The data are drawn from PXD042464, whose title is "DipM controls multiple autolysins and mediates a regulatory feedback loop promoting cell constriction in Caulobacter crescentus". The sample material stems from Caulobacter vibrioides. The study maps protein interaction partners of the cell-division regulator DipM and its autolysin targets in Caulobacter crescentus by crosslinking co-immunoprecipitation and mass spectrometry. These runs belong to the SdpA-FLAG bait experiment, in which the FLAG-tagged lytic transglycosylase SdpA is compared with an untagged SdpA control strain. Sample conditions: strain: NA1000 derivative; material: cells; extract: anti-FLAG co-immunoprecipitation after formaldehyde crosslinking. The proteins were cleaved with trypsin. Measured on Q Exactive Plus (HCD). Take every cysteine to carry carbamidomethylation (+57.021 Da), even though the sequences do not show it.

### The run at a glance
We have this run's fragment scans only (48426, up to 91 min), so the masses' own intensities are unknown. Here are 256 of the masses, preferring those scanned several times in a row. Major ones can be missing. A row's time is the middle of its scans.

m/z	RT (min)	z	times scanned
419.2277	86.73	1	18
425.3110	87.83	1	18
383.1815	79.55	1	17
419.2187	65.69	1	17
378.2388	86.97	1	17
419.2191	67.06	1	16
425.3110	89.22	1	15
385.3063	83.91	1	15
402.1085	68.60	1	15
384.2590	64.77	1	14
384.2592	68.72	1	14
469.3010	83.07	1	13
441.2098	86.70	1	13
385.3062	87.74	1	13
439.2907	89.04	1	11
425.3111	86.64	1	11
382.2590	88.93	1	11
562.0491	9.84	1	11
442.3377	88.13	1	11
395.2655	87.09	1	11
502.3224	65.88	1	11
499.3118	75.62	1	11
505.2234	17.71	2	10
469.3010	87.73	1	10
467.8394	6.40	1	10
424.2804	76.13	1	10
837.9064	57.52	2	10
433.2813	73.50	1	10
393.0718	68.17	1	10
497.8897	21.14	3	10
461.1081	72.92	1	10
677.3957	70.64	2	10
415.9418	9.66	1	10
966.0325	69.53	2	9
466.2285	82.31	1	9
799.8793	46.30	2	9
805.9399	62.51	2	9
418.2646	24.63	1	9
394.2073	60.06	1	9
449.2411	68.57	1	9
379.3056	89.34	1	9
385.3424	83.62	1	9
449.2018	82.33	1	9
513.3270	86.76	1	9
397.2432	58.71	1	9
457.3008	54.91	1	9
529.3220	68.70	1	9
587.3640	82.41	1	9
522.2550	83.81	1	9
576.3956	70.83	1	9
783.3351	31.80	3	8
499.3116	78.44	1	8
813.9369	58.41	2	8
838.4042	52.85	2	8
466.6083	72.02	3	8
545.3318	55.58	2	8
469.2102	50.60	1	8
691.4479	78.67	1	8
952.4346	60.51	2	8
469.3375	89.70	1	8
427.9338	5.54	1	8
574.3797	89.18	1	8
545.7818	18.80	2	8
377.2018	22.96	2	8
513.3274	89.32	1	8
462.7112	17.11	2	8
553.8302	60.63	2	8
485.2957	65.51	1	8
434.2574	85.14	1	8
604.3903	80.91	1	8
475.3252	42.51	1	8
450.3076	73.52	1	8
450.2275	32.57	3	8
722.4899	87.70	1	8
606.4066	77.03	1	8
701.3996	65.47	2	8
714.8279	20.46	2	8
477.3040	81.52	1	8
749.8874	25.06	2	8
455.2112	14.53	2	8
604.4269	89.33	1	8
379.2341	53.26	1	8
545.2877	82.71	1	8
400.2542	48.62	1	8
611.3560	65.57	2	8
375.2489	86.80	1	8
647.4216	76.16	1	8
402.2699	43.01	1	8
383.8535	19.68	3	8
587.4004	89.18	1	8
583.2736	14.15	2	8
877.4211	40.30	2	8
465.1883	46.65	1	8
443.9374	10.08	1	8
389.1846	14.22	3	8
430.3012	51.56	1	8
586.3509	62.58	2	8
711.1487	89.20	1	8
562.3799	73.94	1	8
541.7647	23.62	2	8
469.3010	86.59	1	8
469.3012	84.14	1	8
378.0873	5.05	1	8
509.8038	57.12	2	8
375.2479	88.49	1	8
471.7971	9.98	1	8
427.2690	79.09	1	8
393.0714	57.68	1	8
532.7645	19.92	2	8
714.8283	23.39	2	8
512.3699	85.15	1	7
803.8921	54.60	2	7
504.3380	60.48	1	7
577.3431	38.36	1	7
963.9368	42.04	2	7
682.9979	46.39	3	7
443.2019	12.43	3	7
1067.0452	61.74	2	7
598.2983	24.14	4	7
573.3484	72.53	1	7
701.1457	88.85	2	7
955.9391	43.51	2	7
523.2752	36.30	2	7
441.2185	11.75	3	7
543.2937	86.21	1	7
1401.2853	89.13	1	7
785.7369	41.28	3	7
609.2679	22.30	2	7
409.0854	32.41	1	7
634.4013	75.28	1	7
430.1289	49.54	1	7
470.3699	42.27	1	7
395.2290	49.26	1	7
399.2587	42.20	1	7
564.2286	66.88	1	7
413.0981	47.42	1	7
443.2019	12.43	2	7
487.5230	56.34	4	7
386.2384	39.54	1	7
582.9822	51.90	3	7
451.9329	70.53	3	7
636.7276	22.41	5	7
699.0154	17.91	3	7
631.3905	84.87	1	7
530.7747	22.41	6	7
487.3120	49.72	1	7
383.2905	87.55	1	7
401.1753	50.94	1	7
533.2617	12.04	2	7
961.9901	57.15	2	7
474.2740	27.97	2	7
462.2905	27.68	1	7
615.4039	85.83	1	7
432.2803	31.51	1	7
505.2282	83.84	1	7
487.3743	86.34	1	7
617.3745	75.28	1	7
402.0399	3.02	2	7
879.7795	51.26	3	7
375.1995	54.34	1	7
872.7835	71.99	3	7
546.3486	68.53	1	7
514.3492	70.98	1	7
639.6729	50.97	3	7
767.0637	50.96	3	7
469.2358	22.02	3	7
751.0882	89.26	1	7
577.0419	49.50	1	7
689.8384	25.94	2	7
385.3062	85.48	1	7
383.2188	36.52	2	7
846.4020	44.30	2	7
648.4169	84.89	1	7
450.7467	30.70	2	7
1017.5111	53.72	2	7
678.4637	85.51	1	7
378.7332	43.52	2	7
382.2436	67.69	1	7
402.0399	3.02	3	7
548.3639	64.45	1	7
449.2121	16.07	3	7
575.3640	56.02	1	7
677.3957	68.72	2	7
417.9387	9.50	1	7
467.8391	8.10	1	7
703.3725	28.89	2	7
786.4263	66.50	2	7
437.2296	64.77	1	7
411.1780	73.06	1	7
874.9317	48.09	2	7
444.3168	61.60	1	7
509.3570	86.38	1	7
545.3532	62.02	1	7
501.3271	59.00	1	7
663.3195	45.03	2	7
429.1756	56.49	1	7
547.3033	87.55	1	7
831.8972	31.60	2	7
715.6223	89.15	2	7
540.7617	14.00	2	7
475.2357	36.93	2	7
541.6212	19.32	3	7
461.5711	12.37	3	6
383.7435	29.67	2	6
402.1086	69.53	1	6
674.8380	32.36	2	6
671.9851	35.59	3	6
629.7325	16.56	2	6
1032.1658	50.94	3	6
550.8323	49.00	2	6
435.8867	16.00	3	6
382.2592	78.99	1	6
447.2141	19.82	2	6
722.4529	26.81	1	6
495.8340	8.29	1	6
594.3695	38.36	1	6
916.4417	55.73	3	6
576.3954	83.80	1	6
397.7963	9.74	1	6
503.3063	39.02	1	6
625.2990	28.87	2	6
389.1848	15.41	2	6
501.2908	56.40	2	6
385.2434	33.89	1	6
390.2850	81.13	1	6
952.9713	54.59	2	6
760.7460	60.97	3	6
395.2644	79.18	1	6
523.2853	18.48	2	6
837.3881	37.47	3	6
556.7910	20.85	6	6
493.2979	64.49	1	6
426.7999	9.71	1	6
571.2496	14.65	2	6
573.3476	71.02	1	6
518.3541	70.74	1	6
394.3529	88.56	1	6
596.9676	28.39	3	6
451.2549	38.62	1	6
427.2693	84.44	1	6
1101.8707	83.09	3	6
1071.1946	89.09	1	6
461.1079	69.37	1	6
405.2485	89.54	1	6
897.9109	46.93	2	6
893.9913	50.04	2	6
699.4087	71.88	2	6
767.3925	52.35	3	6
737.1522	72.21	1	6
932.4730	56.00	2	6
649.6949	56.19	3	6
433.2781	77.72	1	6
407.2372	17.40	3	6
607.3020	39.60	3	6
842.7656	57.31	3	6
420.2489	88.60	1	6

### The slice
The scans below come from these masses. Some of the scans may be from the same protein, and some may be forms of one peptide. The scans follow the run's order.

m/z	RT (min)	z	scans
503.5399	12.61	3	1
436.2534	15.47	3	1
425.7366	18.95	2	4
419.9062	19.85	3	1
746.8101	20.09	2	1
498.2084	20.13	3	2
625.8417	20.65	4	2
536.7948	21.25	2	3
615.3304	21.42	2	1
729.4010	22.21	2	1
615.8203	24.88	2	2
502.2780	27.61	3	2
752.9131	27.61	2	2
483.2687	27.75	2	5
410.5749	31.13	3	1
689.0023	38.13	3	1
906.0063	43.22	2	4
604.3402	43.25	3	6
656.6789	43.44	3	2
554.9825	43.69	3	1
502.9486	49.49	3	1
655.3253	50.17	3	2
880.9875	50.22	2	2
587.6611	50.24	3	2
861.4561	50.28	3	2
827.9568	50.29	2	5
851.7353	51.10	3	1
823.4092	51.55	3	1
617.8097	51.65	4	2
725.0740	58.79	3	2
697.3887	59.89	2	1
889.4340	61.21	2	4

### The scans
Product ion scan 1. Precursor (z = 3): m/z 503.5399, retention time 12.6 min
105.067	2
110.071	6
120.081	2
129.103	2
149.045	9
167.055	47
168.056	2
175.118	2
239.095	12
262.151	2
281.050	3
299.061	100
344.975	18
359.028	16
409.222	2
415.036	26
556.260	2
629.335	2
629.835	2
Putative peptide: VNHADDADDM(+15.99)FSR (strong)
From: DNA gyrase subunit B (gyrB, B8GXQ0)
What each peak is: 110.071 [imm. H], 409.222 [y3], 175.118 [y1], 262.151 [y2], 120.081 [imm. F], 556.260 [y4]

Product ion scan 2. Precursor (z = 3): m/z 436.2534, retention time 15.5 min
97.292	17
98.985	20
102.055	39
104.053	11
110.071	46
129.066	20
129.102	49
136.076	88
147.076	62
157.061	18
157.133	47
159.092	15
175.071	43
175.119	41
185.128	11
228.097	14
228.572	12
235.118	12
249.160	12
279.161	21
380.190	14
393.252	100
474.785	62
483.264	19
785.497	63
Putative peptide: SSAIYPSLKGKR (strong)
From: D-xylose 1-dehydrogenase (xylB, B8H1Z0)
What each peak is: 393.252 [y7++], 136.076 [imm. Y], 785.497 [y7], 474.785 [y8++], 147.076 [a2], 157.133 [int(AI-CO)], 175.071 [b2], 175.119 [y1], 157.061 [b2-H2O], 228.097 [b3-H2O], 185.128 [int(AI)]

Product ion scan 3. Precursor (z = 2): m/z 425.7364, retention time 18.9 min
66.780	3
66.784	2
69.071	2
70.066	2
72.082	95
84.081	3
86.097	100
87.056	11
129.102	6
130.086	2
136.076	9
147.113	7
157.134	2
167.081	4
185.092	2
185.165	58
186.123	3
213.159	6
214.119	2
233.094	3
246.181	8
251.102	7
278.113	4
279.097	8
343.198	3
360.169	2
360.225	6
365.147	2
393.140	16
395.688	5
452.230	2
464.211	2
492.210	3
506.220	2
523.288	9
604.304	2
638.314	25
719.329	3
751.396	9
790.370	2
Putative peptide: VIDYNVK (very strong)
From: Electron transfer flavoprotein subunit beta (CCNA_00764, A0A0H3C4K0)
What each peak is: 86.097 [imm. L/I], 72.082 [imm. V], 185.165 [a2], 638.314 [y5], 393.140 [int(DYN)], 87.056 [imm. N], 523.288 [y4], 751.396 [y6], 136.076 [imm. Y], 246.181 [y2], 279.097 [int(DY)], 251.102 [int(DY-CO)], 147.113 [y1], 360.225 [y3], 213.159 [b2], 129.102 [y1-H2O], 278.113 [int(YN)], 343.198 [y3-NH3], 84.081 [imm. K-NH3], 492.210 [int(DYNV)], 186.123 [int(NV-CO)], 214.119 [int(NV)], 130.086 [y1-NH3]

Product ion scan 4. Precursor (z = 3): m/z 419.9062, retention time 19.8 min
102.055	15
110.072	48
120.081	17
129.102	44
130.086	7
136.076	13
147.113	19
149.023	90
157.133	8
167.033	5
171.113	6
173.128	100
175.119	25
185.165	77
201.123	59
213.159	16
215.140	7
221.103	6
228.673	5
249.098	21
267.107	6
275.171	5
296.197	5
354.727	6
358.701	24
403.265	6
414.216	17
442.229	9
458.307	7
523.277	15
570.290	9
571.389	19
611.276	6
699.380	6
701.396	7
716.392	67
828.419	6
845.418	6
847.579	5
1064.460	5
Putative peptide: VLSLEPTDKQK (very strong)
From: Tetratricopeptide repeat family protein (CCNA_01396, A0A0H3C996)
What each peak is: 185.165 [a2], 716.392 [y6], 129.102 [y1-H2O], 358.701 [y6++], 147.113 [y1], 414.216 [y7-H2O++], 213.159 [b2], 102.055 [imm. E], 523.277 [y9++], 570.290 [int(PTDKQ)], 442.229 [int(PTDK)], 130.086 [y1-NH3], 403.265 [y3], 275.171 [y2]

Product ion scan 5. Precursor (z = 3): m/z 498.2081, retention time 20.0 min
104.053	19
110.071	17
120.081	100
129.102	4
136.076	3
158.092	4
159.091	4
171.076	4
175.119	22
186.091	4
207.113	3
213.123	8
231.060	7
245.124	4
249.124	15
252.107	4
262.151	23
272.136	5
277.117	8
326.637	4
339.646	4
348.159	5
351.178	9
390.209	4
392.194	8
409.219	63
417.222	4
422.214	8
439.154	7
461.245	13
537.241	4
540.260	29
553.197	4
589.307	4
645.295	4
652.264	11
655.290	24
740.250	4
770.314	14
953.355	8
Relative to scan 1, the neutral mass is about 16.00 Da lighter. The peaks in common include scan 1's y1, y2 and y3. Shifted by that mass: that scan's y4 to 540.260.
Putative peptide: VNHADDADDMFSR (very strong)
From: DNA gyrase subunit B (gyrB, B8GXQ0)
What each peak is: 120.081 [imm. F], 409.219 [y3], 540.260 [y4], 655.290 [y5], 262.151 [y2], 175.119 [y1], 104.053 [imm. M], 110.071 [imm. H], 770.314 [y6], 652.264 [b6], 351.178 [b3], 953.355 [b9], 422.214 [b4], 392.194 [y3-NH3], 439.154 [int(HADD)], 231.060 [int(DD)], 158.092 [y1-NH3], 245.124 [y2-NH3], 326.637 [b6++], 252.107 [int(NH)], 537.241 [b5]

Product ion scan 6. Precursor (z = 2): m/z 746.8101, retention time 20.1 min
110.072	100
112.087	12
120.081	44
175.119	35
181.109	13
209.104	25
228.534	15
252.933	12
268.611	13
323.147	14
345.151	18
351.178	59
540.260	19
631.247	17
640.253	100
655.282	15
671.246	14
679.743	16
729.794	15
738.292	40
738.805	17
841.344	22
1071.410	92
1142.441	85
The same neutral mass as scan 5, at another charge and at about the same time. The peaks in common include that scan's b3, y1, y4 and y5.
Putative peptide: VNHADDADDMFSR (very strong)
From: DNA gyrase subunit B (gyrB, B8GXQ0)
What each peak is: 640.253 [y11++], 110.072 [imm. H], 1071.410 [y9], 1142.441 [y10], 351.178 [b3], 120.081 [imm. F], 738.292 [prec-NH3++], 175.119 [y1], 209.104 [int(HA)], 841.344 [y7], 540.260 [y4], 631.247 [y11-H2O++], 655.282 [y5], 323.147 [int(NHA)], 181.109 [int(HA-CO)], 112.087 [imm. R-NH3]

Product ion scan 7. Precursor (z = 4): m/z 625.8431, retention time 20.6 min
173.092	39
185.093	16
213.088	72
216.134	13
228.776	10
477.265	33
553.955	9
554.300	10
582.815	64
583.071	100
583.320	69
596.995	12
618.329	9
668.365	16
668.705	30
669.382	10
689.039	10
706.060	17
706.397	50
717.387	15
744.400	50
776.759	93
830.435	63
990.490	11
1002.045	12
Putative peptide: no peptide assigned

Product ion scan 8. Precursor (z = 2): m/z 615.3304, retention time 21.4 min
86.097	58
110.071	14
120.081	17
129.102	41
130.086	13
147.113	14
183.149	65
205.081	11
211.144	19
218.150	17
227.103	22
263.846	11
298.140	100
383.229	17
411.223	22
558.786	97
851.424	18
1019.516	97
Putative peptide: LPPAYAGDQVAK (strong)
From: TonB-dependent receptor (CCNA_03023, A0A0H3CAJ6)
What each peak is: 1019.516 [y10], 558.786 [y11++], 183.149 [a2], 86.097 [imm. L/I], 129.102 [y1-H2O], 211.144 [b2], 851.424 [y8], 218.150 [y2], 147.113 [y1], 130.086 [y1-NH3]

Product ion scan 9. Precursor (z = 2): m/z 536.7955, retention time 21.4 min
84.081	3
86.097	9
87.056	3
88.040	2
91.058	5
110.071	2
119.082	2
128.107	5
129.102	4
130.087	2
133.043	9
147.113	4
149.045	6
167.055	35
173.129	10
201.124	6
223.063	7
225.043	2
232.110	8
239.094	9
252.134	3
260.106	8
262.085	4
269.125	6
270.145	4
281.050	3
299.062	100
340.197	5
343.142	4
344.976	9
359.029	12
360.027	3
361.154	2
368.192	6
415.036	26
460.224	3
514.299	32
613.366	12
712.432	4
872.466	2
Putative peptide: VTCVVPGNVK (very strong)
From: D-xylose 1-dehydrogenase (xylB, B8H1Z0)
What each peak is: 514.299 [y5], 613.366 [y6], 173.129 [a2], 133.043 [imm. C(cam)], 201.124 [b2], 368.192 [int(VPGN)], 269.125 [int(PGN)], 712.432 [y7], 129.102 [y1-H2O], 147.113 [y1], 343.142 [b3-H2O], 460.224 [b4], 87.056 [imm. N], 84.081 [imm. K-NH3], 361.154 [b3], 130.087 [y1-NH3], 872.466 [y8]

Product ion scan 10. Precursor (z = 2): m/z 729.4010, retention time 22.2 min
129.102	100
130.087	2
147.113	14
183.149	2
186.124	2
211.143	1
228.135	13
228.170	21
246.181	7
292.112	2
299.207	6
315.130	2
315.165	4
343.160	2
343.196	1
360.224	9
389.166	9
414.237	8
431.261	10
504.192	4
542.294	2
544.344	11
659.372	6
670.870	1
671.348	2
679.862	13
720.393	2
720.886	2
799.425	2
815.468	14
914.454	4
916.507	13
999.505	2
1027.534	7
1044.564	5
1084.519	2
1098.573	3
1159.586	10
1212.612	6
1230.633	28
Putative peptide: VKADQTGVDLANVK (very strong)
From: Electron transfer flavoprotein subunit beta (CCNA_00764, A0A0H3C4K0)
What each peak is: 129.102 [y1-H2O], 1230.633 [y12], 228.170 [b2], 147.113 [y1], 815.468 [y8], 679.862 [y13++], 916.507 [y9], 544.344 [y5], 431.261 [y4], 1159.586 [y11], 360.224 [y3], 414.237 [b4], 246.181 [y2], 1027.534 [b10], 299.207 [b3], 1212.612 [b12], 659.372 [y6], 1044.564 [y10], 914.454 [b9], 315.165 [int(KAD)], 1098.573 [b11], 130.087 [y1-NH3], 720.886 [prec-NH3++], 720.393 [prec-H2O++], 799.425 [b8], 671.348 [y13-NH3++], 542.294 [b5], 315.130 [int(ADQ)], 670.870 [y13-H2O++], 343.196 [y3-NH3], 211.143 [b2-NH3]

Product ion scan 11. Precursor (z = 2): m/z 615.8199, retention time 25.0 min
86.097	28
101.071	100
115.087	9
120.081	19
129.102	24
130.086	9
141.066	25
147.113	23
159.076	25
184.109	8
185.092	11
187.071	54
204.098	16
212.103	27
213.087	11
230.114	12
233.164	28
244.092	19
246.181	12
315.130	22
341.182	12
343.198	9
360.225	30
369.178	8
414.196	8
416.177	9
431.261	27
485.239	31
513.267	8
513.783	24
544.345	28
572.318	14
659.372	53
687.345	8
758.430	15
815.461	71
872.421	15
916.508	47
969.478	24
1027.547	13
Against scan 10, this peptide measures about 227.16 Da lighter. Shared peaks include that scan's y1, y2, y3, y4, y5, y6, y8 and y9. Moved by the same mass: scan 10's b4 to 187.071 (b2 here), b5 to 315.130 (b3 here).
Putative peptide: ADQTGVDLANVK (very strong)
From: Electron transfer flavoprotein subunit beta (CCNA_00764, A0A0H3C4K0)
What each peak is: 101.071 [imm. Q], 815.461 [y8], 187.071 [b2], 659.372 [y6], 916.508 [y9], 360.225 [y3], 544.345 [y5], 86.097 [imm. L/I], 431.261 [y4], 212.103 [int(QT-H2O)], 159.076 [a2], 513.783 [y10-H2O++], 129.102 [y1-H2O], 147.113 [y1], 315.130 [b3], 244.092 [int(DQ)], 1027.547 [y10-NH3], 246.181 [y2], 230.114 [int(QT)], 130.086 [y1-NH3], 416.177 [b4], 343.198 [y3-NH3], 414.196 [int(DLAN)]
Looks chimeric with: FIPNADGSVGPR (2+, m/z 615.32): 572.318 [y6], 687.345 [y7], 872.421 [y9], 969.478 [y10]

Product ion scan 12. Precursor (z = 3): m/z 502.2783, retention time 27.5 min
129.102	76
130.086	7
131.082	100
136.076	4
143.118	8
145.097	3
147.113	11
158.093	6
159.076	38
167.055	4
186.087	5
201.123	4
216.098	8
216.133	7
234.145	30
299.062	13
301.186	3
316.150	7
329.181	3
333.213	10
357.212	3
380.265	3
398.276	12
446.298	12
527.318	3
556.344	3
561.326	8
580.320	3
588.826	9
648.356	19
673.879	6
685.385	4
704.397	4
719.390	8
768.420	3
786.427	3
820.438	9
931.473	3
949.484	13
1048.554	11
Putative peptide: SAGIKVETASDLVSK (very strong)
From: Electron transfer flavoprotein subunit beta (CCNA_00764, A0A0H3C4K0)
What each peak is: 131.082 [a2], 129.102 [y1-H2O], 159.076 [b2], 234.145 [y2], 648.356 [y6], 949.484 [y9], 398.276 [int(GIKV)], 446.298 [y4], 1048.554 [y10], 147.113 [y1], 333.213 [y3], 588.826 [y11++], 820.438 [y8], 719.390 [y7], 216.098 [b3], 561.326 [y5], 316.150 [int(SDL)], 216.133 [y2-H2O], 130.086 [y1-NH3], 673.879 [y13++], 685.385 [b7], 301.186 [a4], 329.181 [b4], 931.473 [y9-H2O], 786.427 [b8], 556.344 [b6], 357.212 [int(KVE)], 768.420 [b8-H2O]

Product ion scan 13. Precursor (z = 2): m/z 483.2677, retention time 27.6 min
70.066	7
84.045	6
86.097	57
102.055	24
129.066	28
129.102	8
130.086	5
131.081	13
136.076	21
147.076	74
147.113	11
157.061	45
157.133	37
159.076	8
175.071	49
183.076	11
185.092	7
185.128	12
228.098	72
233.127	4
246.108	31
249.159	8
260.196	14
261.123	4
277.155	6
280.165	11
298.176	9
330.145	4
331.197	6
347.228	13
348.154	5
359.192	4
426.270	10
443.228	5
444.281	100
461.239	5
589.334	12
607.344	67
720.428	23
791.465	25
Putative peptide: SSAIYPSLK (very strong)
From: D-xylose 1-dehydrogenase (xylB, B8H1Z0)
What each peak is: 444.281 [y4], 147.076 [a2], 228.098 [b3-H2O], 607.344 [y5], 86.097 [imm. L/I], 175.071 [b2], 157.061 [b2-H2O], 157.133 [int(AI-CO)], 246.108 [b3], 791.465 [y7], 720.428 [y6], 136.076 [imm. Y], 260.196 [y2], 131.081 [int(SA-CO)], 347.228 [y3], 185.128 [int(AI)], 589.334 [y5-H2O], 280.165 [int(PSL-H2O)], 147.113 [y1], 426.270 [y4-H2O], 298.176 [int(PSL)], 159.076 [int(SA)], 249.159 [int(IY-CO)], 129.102 [y1-H2O], 185.092 [int(PS)], 70.066 [imm. P], 277.155 [int(IY)], 331.197 [a4], 130.086 [y1-NH3], 348.154 [int(YPS)], 461.239 [int(IYPS)], 330.145 [int(YPS-H2O)], 261.123 [int(YP)], 359.192 [b4], 233.127 [int(YP-CO)]

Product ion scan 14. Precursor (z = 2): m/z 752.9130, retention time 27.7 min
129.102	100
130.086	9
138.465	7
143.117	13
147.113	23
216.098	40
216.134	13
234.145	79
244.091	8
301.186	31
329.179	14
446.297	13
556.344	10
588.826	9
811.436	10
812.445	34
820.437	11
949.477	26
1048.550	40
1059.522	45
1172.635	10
The same neutral mass as scan 12, in a different charge state and at about the same time. Shared peaks include scan 12's b6, y1, y2, y4, y8, y9, y10 and y11++.
Putative peptide: SAGIKVETASDLVSK (very strong)
From: Electron transfer flavoprotein subunit beta (CCNA_00764, A0A0H3C4K0)
What each peak is: 129.102 [y1-H2O], 234.145 [y2], 1059.522 [b11], 1048.550 [y10], 216.098 [b3], 301.186 [a4], 949.477 [y9], 147.113 [y1], 329.179 [b4], 446.297 [y4], 216.134 [y2-H2O], 820.437 [y8], 556.344 [b6], 130.086 [y1-NH3], 588.826 [y11++]

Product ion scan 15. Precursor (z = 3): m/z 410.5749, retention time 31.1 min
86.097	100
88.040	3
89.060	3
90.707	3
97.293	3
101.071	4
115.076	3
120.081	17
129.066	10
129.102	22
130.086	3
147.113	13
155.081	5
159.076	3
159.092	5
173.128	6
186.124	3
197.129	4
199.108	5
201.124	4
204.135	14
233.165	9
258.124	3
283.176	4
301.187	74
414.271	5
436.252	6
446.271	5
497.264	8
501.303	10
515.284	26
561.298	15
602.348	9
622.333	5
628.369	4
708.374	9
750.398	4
Putative peptide: KSALDITSLPGK (very strong)
From: DNA gyrase subunit B (gyrB, B8GXQ0)
What each peak is: 86.097 [imm. L/I], 301.187 [y3], 515.284 [b5], 129.102 [y1-H2O], 204.135 [y2], 147.113 [y1], 501.303 [y5], 602.348 [y6], 173.128 [int(SL-CO)], 155.081 [int(PG)], 199.108 [b2-NH3], 414.271 [y4], 283.176 [y3-H2O], 201.124 [int(SL)], 628.369 [b6], 130.086 [y1-NH3], 159.076 [int(SA)], 186.124 [y2-H2O], 88.040 [imm. D]

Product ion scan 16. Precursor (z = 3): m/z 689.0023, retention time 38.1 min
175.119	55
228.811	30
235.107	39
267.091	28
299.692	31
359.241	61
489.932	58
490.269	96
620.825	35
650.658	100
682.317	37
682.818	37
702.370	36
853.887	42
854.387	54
Putative peptide: DFYGDARPIRGDMPDLAR (weak)
From: Beta/gamma crystallin family protein (CCNA_01075, A0A0H3C5H4), if the peptide is right
What each peak is: 650.658 [y17+++], 359.241 [y3], 175.119 [y1], 854.387 [b15++ iso1], 853.887 [b15++], 235.107 [a2], 682.818 [b12++ iso1], 682.317 [b12++], 702.370 [y6], 620.825 [y11++]

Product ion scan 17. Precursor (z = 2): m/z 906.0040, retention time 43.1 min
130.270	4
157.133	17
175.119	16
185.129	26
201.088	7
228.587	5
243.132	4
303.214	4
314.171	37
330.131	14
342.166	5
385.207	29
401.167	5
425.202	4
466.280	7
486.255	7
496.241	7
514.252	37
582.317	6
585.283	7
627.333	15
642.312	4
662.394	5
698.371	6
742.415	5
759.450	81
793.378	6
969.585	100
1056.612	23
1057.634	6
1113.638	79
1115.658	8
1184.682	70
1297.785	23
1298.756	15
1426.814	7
Putative peptide: ALEAELAGSPIPPVYKR (very strong)
From: D-xylose 1-dehydrogenase (xylB, B8H1Z0)
What each peak is: 969.585 [y8], 759.450 [y6], 1113.638 [y10], 1184.682 [y11], 514.252 [b5], 314.171 [b3], 385.207 [b4], 185.129 [b2], 1056.612 [y9], 157.133 [a2], 175.119 [y1], 627.333 [b6], 330.131 [int(EAE)], 201.088 [int(EA)], 466.280 [y3], 496.241 [b5-H2O], 1426.814 [y13], 486.255 [a5], 698.371 [b7], 742.415 [y6-NH3], 662.394 [y5], 303.214 [y2], 243.132 [int(LE)]

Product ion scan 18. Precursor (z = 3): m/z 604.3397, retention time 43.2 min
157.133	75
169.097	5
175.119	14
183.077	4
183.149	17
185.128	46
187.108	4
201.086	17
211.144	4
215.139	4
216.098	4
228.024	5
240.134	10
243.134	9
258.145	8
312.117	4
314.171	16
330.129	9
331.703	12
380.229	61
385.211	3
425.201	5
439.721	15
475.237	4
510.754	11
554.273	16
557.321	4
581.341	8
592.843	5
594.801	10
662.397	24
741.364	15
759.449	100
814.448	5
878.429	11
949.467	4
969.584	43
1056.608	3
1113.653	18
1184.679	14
The same neutral mass as scan 17, at another charge and at about the same time. Shared peaks include scan 17's b2, b3, b4, y1, y5, y6, y8 and y11.
Putative peptide: ALEAELAGSPIPPVYKR (very strong)
From: D-xylose 1-dehydrogenase (xylB, B8H1Z0)
What each peak is: 759.449 [y6], 157.133 [a2], 380.229 [y6++], 185.128 [b2], 969.584 [y8], 662.397 [y5], 201.086 [int(EA)], 183.149 [int(PI-CO)], 314.171 [b3], 1184.679 [y11], 175.119 [y1], 331.703 [y5++], 243.134 [int(LE)], 330.129 [int(EAE)], 592.843 [y11++], 312.117 [int(EAE-H2O)], 215.139 [int(LE-CO)], 211.144 [int(PI)], 183.077 [int(EA-H2O)], 557.321 [y10++], 216.098 [int(AGS)], 385.211 [b4]

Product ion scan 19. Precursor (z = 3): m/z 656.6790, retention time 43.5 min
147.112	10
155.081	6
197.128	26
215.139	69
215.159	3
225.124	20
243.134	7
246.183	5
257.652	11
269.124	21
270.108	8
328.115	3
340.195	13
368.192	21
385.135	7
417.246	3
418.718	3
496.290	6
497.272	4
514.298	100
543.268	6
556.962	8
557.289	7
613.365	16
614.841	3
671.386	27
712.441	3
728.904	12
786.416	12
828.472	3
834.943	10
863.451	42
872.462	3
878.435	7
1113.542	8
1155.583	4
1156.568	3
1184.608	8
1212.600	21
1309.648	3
Relative to scan 9, the neutral mass is about 895.44 Da heavier. Recurring here: scan 9's y1, y5, y6, y7 and y8.
Putative peptide: ELGPDDIRVTCVVPGNVK (very strong)
From: D-xylose 1-dehydrogenase (xylB, B8H1Z0)
What each peak is: 514.298 [y5], 215.139 [a2], 863.451 [y16++], 671.386 [y12++], 197.128 [int(VP)], 269.124 [int(PGN)], 368.192 [int(VPGN)], 225.124 [b2-H2O], 613.365 [y6], 728.904 [y13++], 786.416 [y14++], 257.652 [y5++], 147.112 [y1], 834.943 [y15++], 270.108 [int(GPD)], 556.962 [y15+++], 243.134 [b2], 878.435 [b8-H2O], 385.135 [int(GPDD)], 155.081 [int(GP)], 246.183 [y2], 497.272 [y5-NH3], 328.115 [int(PDD)], 712.441 [y7], 614.841 [y11++], 872.462 [y8], 417.246 [y4]

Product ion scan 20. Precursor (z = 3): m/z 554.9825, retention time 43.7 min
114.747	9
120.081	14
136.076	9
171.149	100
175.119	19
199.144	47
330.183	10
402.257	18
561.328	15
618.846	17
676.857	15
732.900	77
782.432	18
Putative peptide: VVLDDVLLHAADARR (very strong)
From: DNA gyrase subunit B (gyrB, B8GXQ0)
What each peak is: 171.149 [a2], 732.900 [y13++], 199.144 [b2], 175.119 [y1], 402.257 [y3], 782.432 [y14++], 618.846 [y11++], 561.328 [y10++], 330.183 [y6++]

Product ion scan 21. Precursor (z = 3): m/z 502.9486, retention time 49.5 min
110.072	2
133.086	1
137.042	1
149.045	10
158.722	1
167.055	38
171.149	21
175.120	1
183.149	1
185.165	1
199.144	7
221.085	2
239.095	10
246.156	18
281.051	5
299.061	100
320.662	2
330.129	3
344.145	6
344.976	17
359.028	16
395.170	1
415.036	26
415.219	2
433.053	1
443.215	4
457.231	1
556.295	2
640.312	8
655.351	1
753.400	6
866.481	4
Relative to scan 20, this peptide measures about 156.10 Da lighter. Shared peaks include that scan's b2 and y1. Shifted by that mass: that scan's y3 to 246.156 (y2 here).
Putative peptide: VVLDDVLLHAADAR (strong)
From: DNA gyrase subunit B (gyrB, B8GXQ0)
What each peak is: 171.149 [a2], 246.156 [y2], 640.312 [y6], 199.144 [b2], 753.400 [y7], 344.145 [int(LDD)], 866.481 [y8], 443.215 [int(VLDD)], 330.129 [int(DDV)], 110.072 [imm. H], 320.662 [y6++], 175.120 [y1], 395.170 [int(HAAD)]

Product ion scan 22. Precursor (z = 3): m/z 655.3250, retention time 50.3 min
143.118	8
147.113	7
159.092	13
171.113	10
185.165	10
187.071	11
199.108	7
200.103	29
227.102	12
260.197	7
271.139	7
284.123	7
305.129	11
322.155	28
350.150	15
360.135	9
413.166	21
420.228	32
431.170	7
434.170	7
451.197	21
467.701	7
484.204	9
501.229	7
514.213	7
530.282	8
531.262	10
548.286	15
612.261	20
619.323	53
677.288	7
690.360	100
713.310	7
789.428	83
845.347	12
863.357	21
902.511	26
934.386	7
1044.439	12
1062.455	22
Putative peptide: WYTPEGEAQIVAAQCLK (very strong)
From: D-xylose 1-dehydrogenase (xylB, B8H1Z0)
What each peak is: 690.360 [y6], 789.428 [y7], 619.323 [y5], 420.228 [y3], 200.103 [int(AQ)], 322.155 [a2], 902.511 [y8], 1062.455 [b9], 413.166 [int(PEGE)], 863.357 [b7], 451.197 [b3], 612.261 [int(PEGEAQ)], 350.150 [b2], 548.286 [y4], 159.092 [imm. W], 845.347 [b7-H2O], 227.102 [int(PE)], 1044.439 [b9-H2O], 187.071 [int(EG)], 531.262 [y4-NH3], 171.113 [int(VA)], 484.204 [int(PEGEA)], 360.135 [int(AQC)], 143.118 [int(VA-CO)], 431.170 [int(AAQC)], 284.123 [int(PEG)], 271.139 [int(AAQ)], 199.108 [int(TP)], 677.288 [b5], 934.386 [b8], 260.197 [y2], 147.113 [y1]

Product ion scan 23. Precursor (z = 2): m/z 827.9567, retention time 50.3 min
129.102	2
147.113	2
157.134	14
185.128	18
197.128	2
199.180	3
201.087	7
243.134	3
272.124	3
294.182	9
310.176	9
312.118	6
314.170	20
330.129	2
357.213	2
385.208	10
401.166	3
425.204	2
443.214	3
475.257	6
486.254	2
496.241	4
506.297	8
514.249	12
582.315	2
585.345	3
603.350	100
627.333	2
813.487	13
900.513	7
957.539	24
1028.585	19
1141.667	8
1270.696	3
Against scan 17, this peptide measures about 156.09 Da lighter. Shared peaks include scan 17's b2, b3, b4, b5 and b6. Moved by the same mass: that scan's y2 to 147.113 (y1 here), y3 to 310.176 (y2 here), y5 to 506.297 (y4 here), y6 to 603.350 (y5 here), y8 to 813.487 (y7 here).
Putative peptide: ALEAELAGSPIPPVYK (very strong)
From: D-xylose 1-dehydrogenase (xylB, B8H1Z0)
What each peak is: 603.350 [y5], 957.539 [y9], 314.170 [b3], 1028.585 [y10], 185.128 [b2], 157.134 [a2], 813.487 [y7], 514.249 [b5], 385.208 [b4], 294.182 [int(PPV)], 310.176 [y2], 1141.667 [y11], 506.297 [y4], 900.513 [y8], 201.087 [int(EA)], 312.118 [int(EAE-H2O)], 496.241 [b5-H2O], 243.134 [int(LE)], 1270.696 [y12], 443.214 [int(LEAE)], 627.333 [b6], 147.113 [y1], 486.254 [a5], 330.129 [int(EAE)], 357.213 [a4], 197.128 [int(PV)], 129.102 [y1-H2O]

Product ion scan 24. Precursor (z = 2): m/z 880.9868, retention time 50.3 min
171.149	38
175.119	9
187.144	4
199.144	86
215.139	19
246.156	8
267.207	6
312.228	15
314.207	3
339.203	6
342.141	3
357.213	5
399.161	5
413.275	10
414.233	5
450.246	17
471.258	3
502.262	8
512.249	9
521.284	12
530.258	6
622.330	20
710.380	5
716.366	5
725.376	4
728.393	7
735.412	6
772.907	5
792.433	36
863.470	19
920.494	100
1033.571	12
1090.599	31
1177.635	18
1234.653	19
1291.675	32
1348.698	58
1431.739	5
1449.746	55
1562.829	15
Putative peptide: VVITGGGSGIGAGLTAGFAR (very strong)
From: D-xylose 1-dehydrogenase (xylB, B8H1Z0)
What each peak is: 920.494 [y10], 199.144 [b2], 1348.698 [y16], 1449.746 [y17], 171.149 [a2], 792.433 [y8], 1291.675 [y15], 1090.599 [y12], 622.330 [y6], 215.139 [int(IT)], 863.470 [y9], 1234.653 [y14], 1177.635 [y13], 450.246 [y4], 1562.829 [y18], 312.228 [b3], 1033.571 [y11], 521.284 [y5], 413.275 [b4], 175.119 [y1], 246.156 [y2], 728.393 [b9], 735.412 [y7], 1431.739 [y17-H2O], 716.366 [y17-H2O++], 772.907 [y18-H2O++], 710.380 [b9-H2O], 187.144 [int(IT-CO)], 725.376 [y17++], 314.207 [int(VIT)]

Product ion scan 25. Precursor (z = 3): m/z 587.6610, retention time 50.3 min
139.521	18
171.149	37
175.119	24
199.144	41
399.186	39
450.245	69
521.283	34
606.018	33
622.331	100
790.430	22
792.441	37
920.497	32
The same neutral mass as scan 24, at another charge and at about the same time. Shared peaks include scan 24's b2, y1, y4, y5, y6, y8 and y10.
Putative peptide: VVITGGGSGIGAGLTAGFAR (strong)
From: D-xylose 1-dehydrogenase (xylB, B8H1Z0)
What each peak is: 622.331 [y6], 450.245 [y4], 199.144 [b2], 171.149 [a2], 792.441 [y8], 521.283 [y5], 920.497 [y10], 175.119 [y1]

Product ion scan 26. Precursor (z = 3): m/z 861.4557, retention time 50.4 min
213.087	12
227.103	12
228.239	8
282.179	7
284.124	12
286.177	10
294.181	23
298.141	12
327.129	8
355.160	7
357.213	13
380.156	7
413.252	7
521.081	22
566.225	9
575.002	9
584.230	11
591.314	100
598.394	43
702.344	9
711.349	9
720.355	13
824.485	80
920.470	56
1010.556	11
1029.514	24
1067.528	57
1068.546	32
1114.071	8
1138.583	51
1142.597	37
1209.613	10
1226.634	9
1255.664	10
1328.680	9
Putative peptide: TALAMGGDRGVLITTDADPEPLAVAK (strong)
From: Electron transfer flavoprotein subunit beta (CCNA_00764, A0A0H3C4K0)
What each peak is: 824.485 [y8], 598.394 [y6], 1142.597 [b12], 1029.514 [b11], 357.213 [b4], 284.124 [int(ADP)], 1010.556 [y10], 286.177 [b3], 1255.664 [b13], 1209.613 [y12-NH3], 1226.634 [y12], 282.179 [int(PLA)]
Looks chimeric with: ADGGPDAAFSLEPAEFK (2+, m/z 861.40): 294.181 [y2], 584.230 [b7], 591.314 [y5], 720.355 [y6], 920.470 [y8], 1138.583 [y10]

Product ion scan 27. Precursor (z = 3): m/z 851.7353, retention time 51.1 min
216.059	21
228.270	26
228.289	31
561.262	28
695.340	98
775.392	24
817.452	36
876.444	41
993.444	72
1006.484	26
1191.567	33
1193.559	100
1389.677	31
Putative peptide: YKGLGEM(+15.99)NPDQLWETTLDAEAR (weak)
From: DNA gyrase subunit B (gyrB, B8GXQ0), if the peptide is right
What each peak is: 876.444 [y8], 1191.567 [y10], 561.262 [y5], 1006.484 [b9], 775.392 [y7]

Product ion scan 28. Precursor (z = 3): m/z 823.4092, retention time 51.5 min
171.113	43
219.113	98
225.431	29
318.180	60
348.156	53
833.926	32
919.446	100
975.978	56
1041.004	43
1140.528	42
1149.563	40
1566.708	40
Putative peptide: AVFAEIGDVDVLVNNAGNDDRHK (weak)
From: D-xylose 1-dehydrogenase (xylB, B8H1Z0), if the peptide is right
What each peak is: 919.446 [y17++], 219.113 [int(FA)], 318.180 [b3], 975.978 [y18++], 348.156 [int(FAE)], 171.113 [b2], 1140.528 [y10], 1149.563 [y21++]

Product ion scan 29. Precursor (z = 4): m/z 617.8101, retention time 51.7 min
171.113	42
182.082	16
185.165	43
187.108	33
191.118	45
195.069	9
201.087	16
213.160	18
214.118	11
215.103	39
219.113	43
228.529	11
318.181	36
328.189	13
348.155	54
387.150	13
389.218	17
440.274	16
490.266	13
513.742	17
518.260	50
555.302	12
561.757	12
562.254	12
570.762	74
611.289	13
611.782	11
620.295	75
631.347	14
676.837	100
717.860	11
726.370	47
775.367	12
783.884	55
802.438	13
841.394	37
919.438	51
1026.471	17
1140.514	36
Putative peptide: AVFAEIGDVDVLVNNAGNDDRHK (very strong)
From: D-xylose 1-dehydrogenase (xylB, B8H1Z0)
What each peak is: 676.837 [y12++], 620.295 [y11++], 570.762 [y10++], 783.884 [y14++], 348.155 [int(FAE)], 919.438 [y17++], 518.260 [b5], 726.370 [y13++], 191.118 [int(FA-CO)], 219.113 [int(FA)], 185.165 [int(VL-CO)], 171.113 [b2], 215.103 [int(DV)], 841.394 [y7], 1140.514 [y10], 318.181 [b3], 187.108 [int(DV-CO)], 213.160 [int(VL)], 1026.471 [y9], 389.218 [b4], 513.742 [y9++], 440.274 [y3], 201.087 [int(AE)], 631.347 [b6], 328.189 [int(DVL)], 611.289 [y11-H2O++], 387.150 [int(GDVD)], 490.266 [a5], 562.254 [y10-NH3++], 555.302 [y4], 775.367 [y14-NH3++], 561.757 [y10-H2O++], 717.860 [y13-NH3++], 611.782 [y11-NH3++], 214.118 [int(VN)]

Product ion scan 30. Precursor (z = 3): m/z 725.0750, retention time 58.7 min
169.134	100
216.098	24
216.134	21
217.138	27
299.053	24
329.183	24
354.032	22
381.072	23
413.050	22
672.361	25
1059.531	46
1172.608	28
Against scan 14, this peptide measures about 668.39 Da heavier. Shared peaks include scan 14's b3, b4 and b11.
Putative peptide: SAGIKVETASDLVSKLNTAGVL (weak)
From: Electron transfer flavoprotein subunit beta (CCNA_00764, A0A0H3C4K0), if the peptide is right
What each peak is: 1059.531 [b11], 1172.608 [b12], 216.098 [b3], 329.183 [b4]

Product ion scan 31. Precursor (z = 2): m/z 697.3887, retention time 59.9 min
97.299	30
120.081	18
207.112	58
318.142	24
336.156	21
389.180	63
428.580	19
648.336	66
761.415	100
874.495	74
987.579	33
Putative peptide: SFTALLLSGEISR (strong)
From: Tetratricopeptide repeat family protein (CCNA_01396, A0A0H3C996)
What each peak is: 761.415 [y7], 874.495 [y8], 648.336 [y6], 389.180 [b4-H2O], 207.112 [a2], 987.579 [y9], 318.142 [b3-H2O], 336.156 [b3], 120.081 [imm. F]

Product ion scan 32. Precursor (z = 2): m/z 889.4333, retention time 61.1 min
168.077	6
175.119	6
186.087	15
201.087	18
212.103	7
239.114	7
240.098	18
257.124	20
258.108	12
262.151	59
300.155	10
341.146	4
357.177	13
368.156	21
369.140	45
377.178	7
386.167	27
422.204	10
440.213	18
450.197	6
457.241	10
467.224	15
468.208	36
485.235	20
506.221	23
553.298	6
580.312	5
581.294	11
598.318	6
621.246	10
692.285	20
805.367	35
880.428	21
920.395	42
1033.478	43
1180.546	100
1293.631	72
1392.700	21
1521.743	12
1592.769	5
Putative peptide: QGAEVIFLDIADEDSR (very strong)
From: D-xylose 1-dehydrogenase (xylB, B8H1Z0)
What each peak is: 1180.546 [y10], 1293.631 [y11], 262.151 [y2], 369.140 [b4-NH3], 1033.478 [y9], 920.395 [y8], 468.208 [b5-NH3], 805.367 [y7], 386.167 [b4], 506.221 [y4], 1392.700 [y12], 368.156 [b4-H2O], 880.428 [prec-H2O++], 692.285 [y6], 485.235 [b5], 257.124 [b3], 201.087 [int(AE)], 240.098 [b3-NH3], 467.224 [b5-H2O], 186.087 [b2], 357.177 [int(GAEV)], 1521.743 [y13], 258.108 [int(GAE)], 581.294 [b6-NH3], 621.246 [y5], 300.155 [int(AEV)], 457.241 [a5], 377.178 [y3], 239.114 [b3-H2O], 168.077 [b2-H2O], 175.119 [y1], 598.318 [b6], 580.312 [b6-H2O], 1592.769 [y14]

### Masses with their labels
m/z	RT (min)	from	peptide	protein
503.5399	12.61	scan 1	VNHADDADDM(+15.99)FSR	gyrB
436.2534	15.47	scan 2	SSAIYPSLKGKR	xylB
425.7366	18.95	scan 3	VIDYNVK	Electron transfer flavoprotein subunit beta (A0A0H3C4K0)
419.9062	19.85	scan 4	VLSLEPTDKQK	Tetratricopeptide repeat family protein (A0A0H3C996)
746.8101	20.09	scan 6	VNHADDADDMFSR	gyrB
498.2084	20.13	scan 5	VNHADDADDMFSR	gyrB
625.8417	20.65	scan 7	unlabelled	-
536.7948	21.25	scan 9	VTCVVPGNVK	xylB
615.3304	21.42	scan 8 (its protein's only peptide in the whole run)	LPPAYAGDQVAK	TonB-dependent receptor (A0A0H3CAJ6) (rests on one peptide)
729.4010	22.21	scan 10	VKADQTGVDLANVK	Electron transfer flavoprotein subunit beta (A0A0H3C4K0)
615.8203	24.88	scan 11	ADQTGVDLANVK	Electron transfer flavoprotein subunit beta (A0A0H3C4K0)
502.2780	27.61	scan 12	SAGIKVETASDLVSK	Electron transfer flavoprotein subunit beta (A0A0H3C4K0)
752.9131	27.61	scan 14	SAGIKVETASDLVSK	Electron transfer flavoprotein subunit beta (A0A0H3C4K0)
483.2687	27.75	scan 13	SSAIYPSLK	xylB
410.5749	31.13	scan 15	KSALDITSLPGK	gyrB
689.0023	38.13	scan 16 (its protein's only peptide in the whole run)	DFYGDARPIRGDMPDLAR (uncertain)	Beta/gamma crystallin family protein (A0A0H3C5H4), if the peptide is right (rests on one peptide)
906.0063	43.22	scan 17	ALEAELAGSPIPPVYKR	xylB
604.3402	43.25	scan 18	ALEAELAGSPIPPVYKR	xylB
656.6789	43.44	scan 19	ELGPDDIRVTCVVPGNVK	xylB
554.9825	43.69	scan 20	VVLDDVLLHAADARR	gyrB
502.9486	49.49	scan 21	VVLDDVLLHAADAR	gyrB
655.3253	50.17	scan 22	WYTPEGEAQIVAAQCLK	xylB
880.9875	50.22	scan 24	VVITGGGSGIGAGLTAGFAR	xylB
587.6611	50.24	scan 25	VVITGGGSGIGAGLTAGFAR	xylB
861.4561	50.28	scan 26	TALAMGGDRGVLITTDADPEPLAVAK	Electron transfer flavoprotein subunit beta (A0A0H3C4K0)
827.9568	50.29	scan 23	ALEAELAGSPIPPVYK	xylB
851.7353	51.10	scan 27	YKGLGEM(+15.99)NPDQLWETTLDAEAR (uncertain)	gyrB, if the peptide is right
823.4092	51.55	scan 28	AVFAEIGDVDVLVNNAGNDDRHK (uncertain)	xylB, if the peptide is right
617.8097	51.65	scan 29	AVFAEIGDVDVLVNNAGNDDRHK	xylB
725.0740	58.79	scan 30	SAGIKVETASDLVSKLNTAGVL (uncertain)	Electron transfer flavoprotein subunit beta (A0A0H3C4K0), if the peptide is right
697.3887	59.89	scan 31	SFTALLLSGEISR	Tetratricopeptide repeat family protein (A0A0H3C996)
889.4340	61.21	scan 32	QGAEVIFLDIADEDSR	xylB

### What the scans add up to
- Scans 1, 5, 6, 15, 20 and 21: 4 peptides of DNA gyrase subunit B (gyrB, B8GXQ0). These scans cover residues 412-423, 677-691 and 769-781 of its 805 residues. Scan 27 may belong here too.
- Scans 2, 9, 13, 17, 18, 19, 22, 23, 24, 25, 29 and 32: 10 peptides of D-xylose 1-dehydrogenase (xylB, B8H1Z0). These scans cover residues 2-66, 77-99, 173-190 and 197-213 of its 248 residues. Scan 28 may belong here too.
- Scans 3, 10, 11, 12, 14 and 26: 5 peptides of Electron transfer flavoprotein subunit beta (CCNA_00764, A0A0H3C4K0). These scans cover residues 10-16, 19-32, 74-99 and 227-241 of its 248 residues. Scan 30 may belong here too.
- Scans 4 and 31: 2 peptides of Tetratricopeptide repeat family protein (CCNA_01396, A0A0H3C996). These scans cover residues 84-96 and 541-551 of its 576 residues.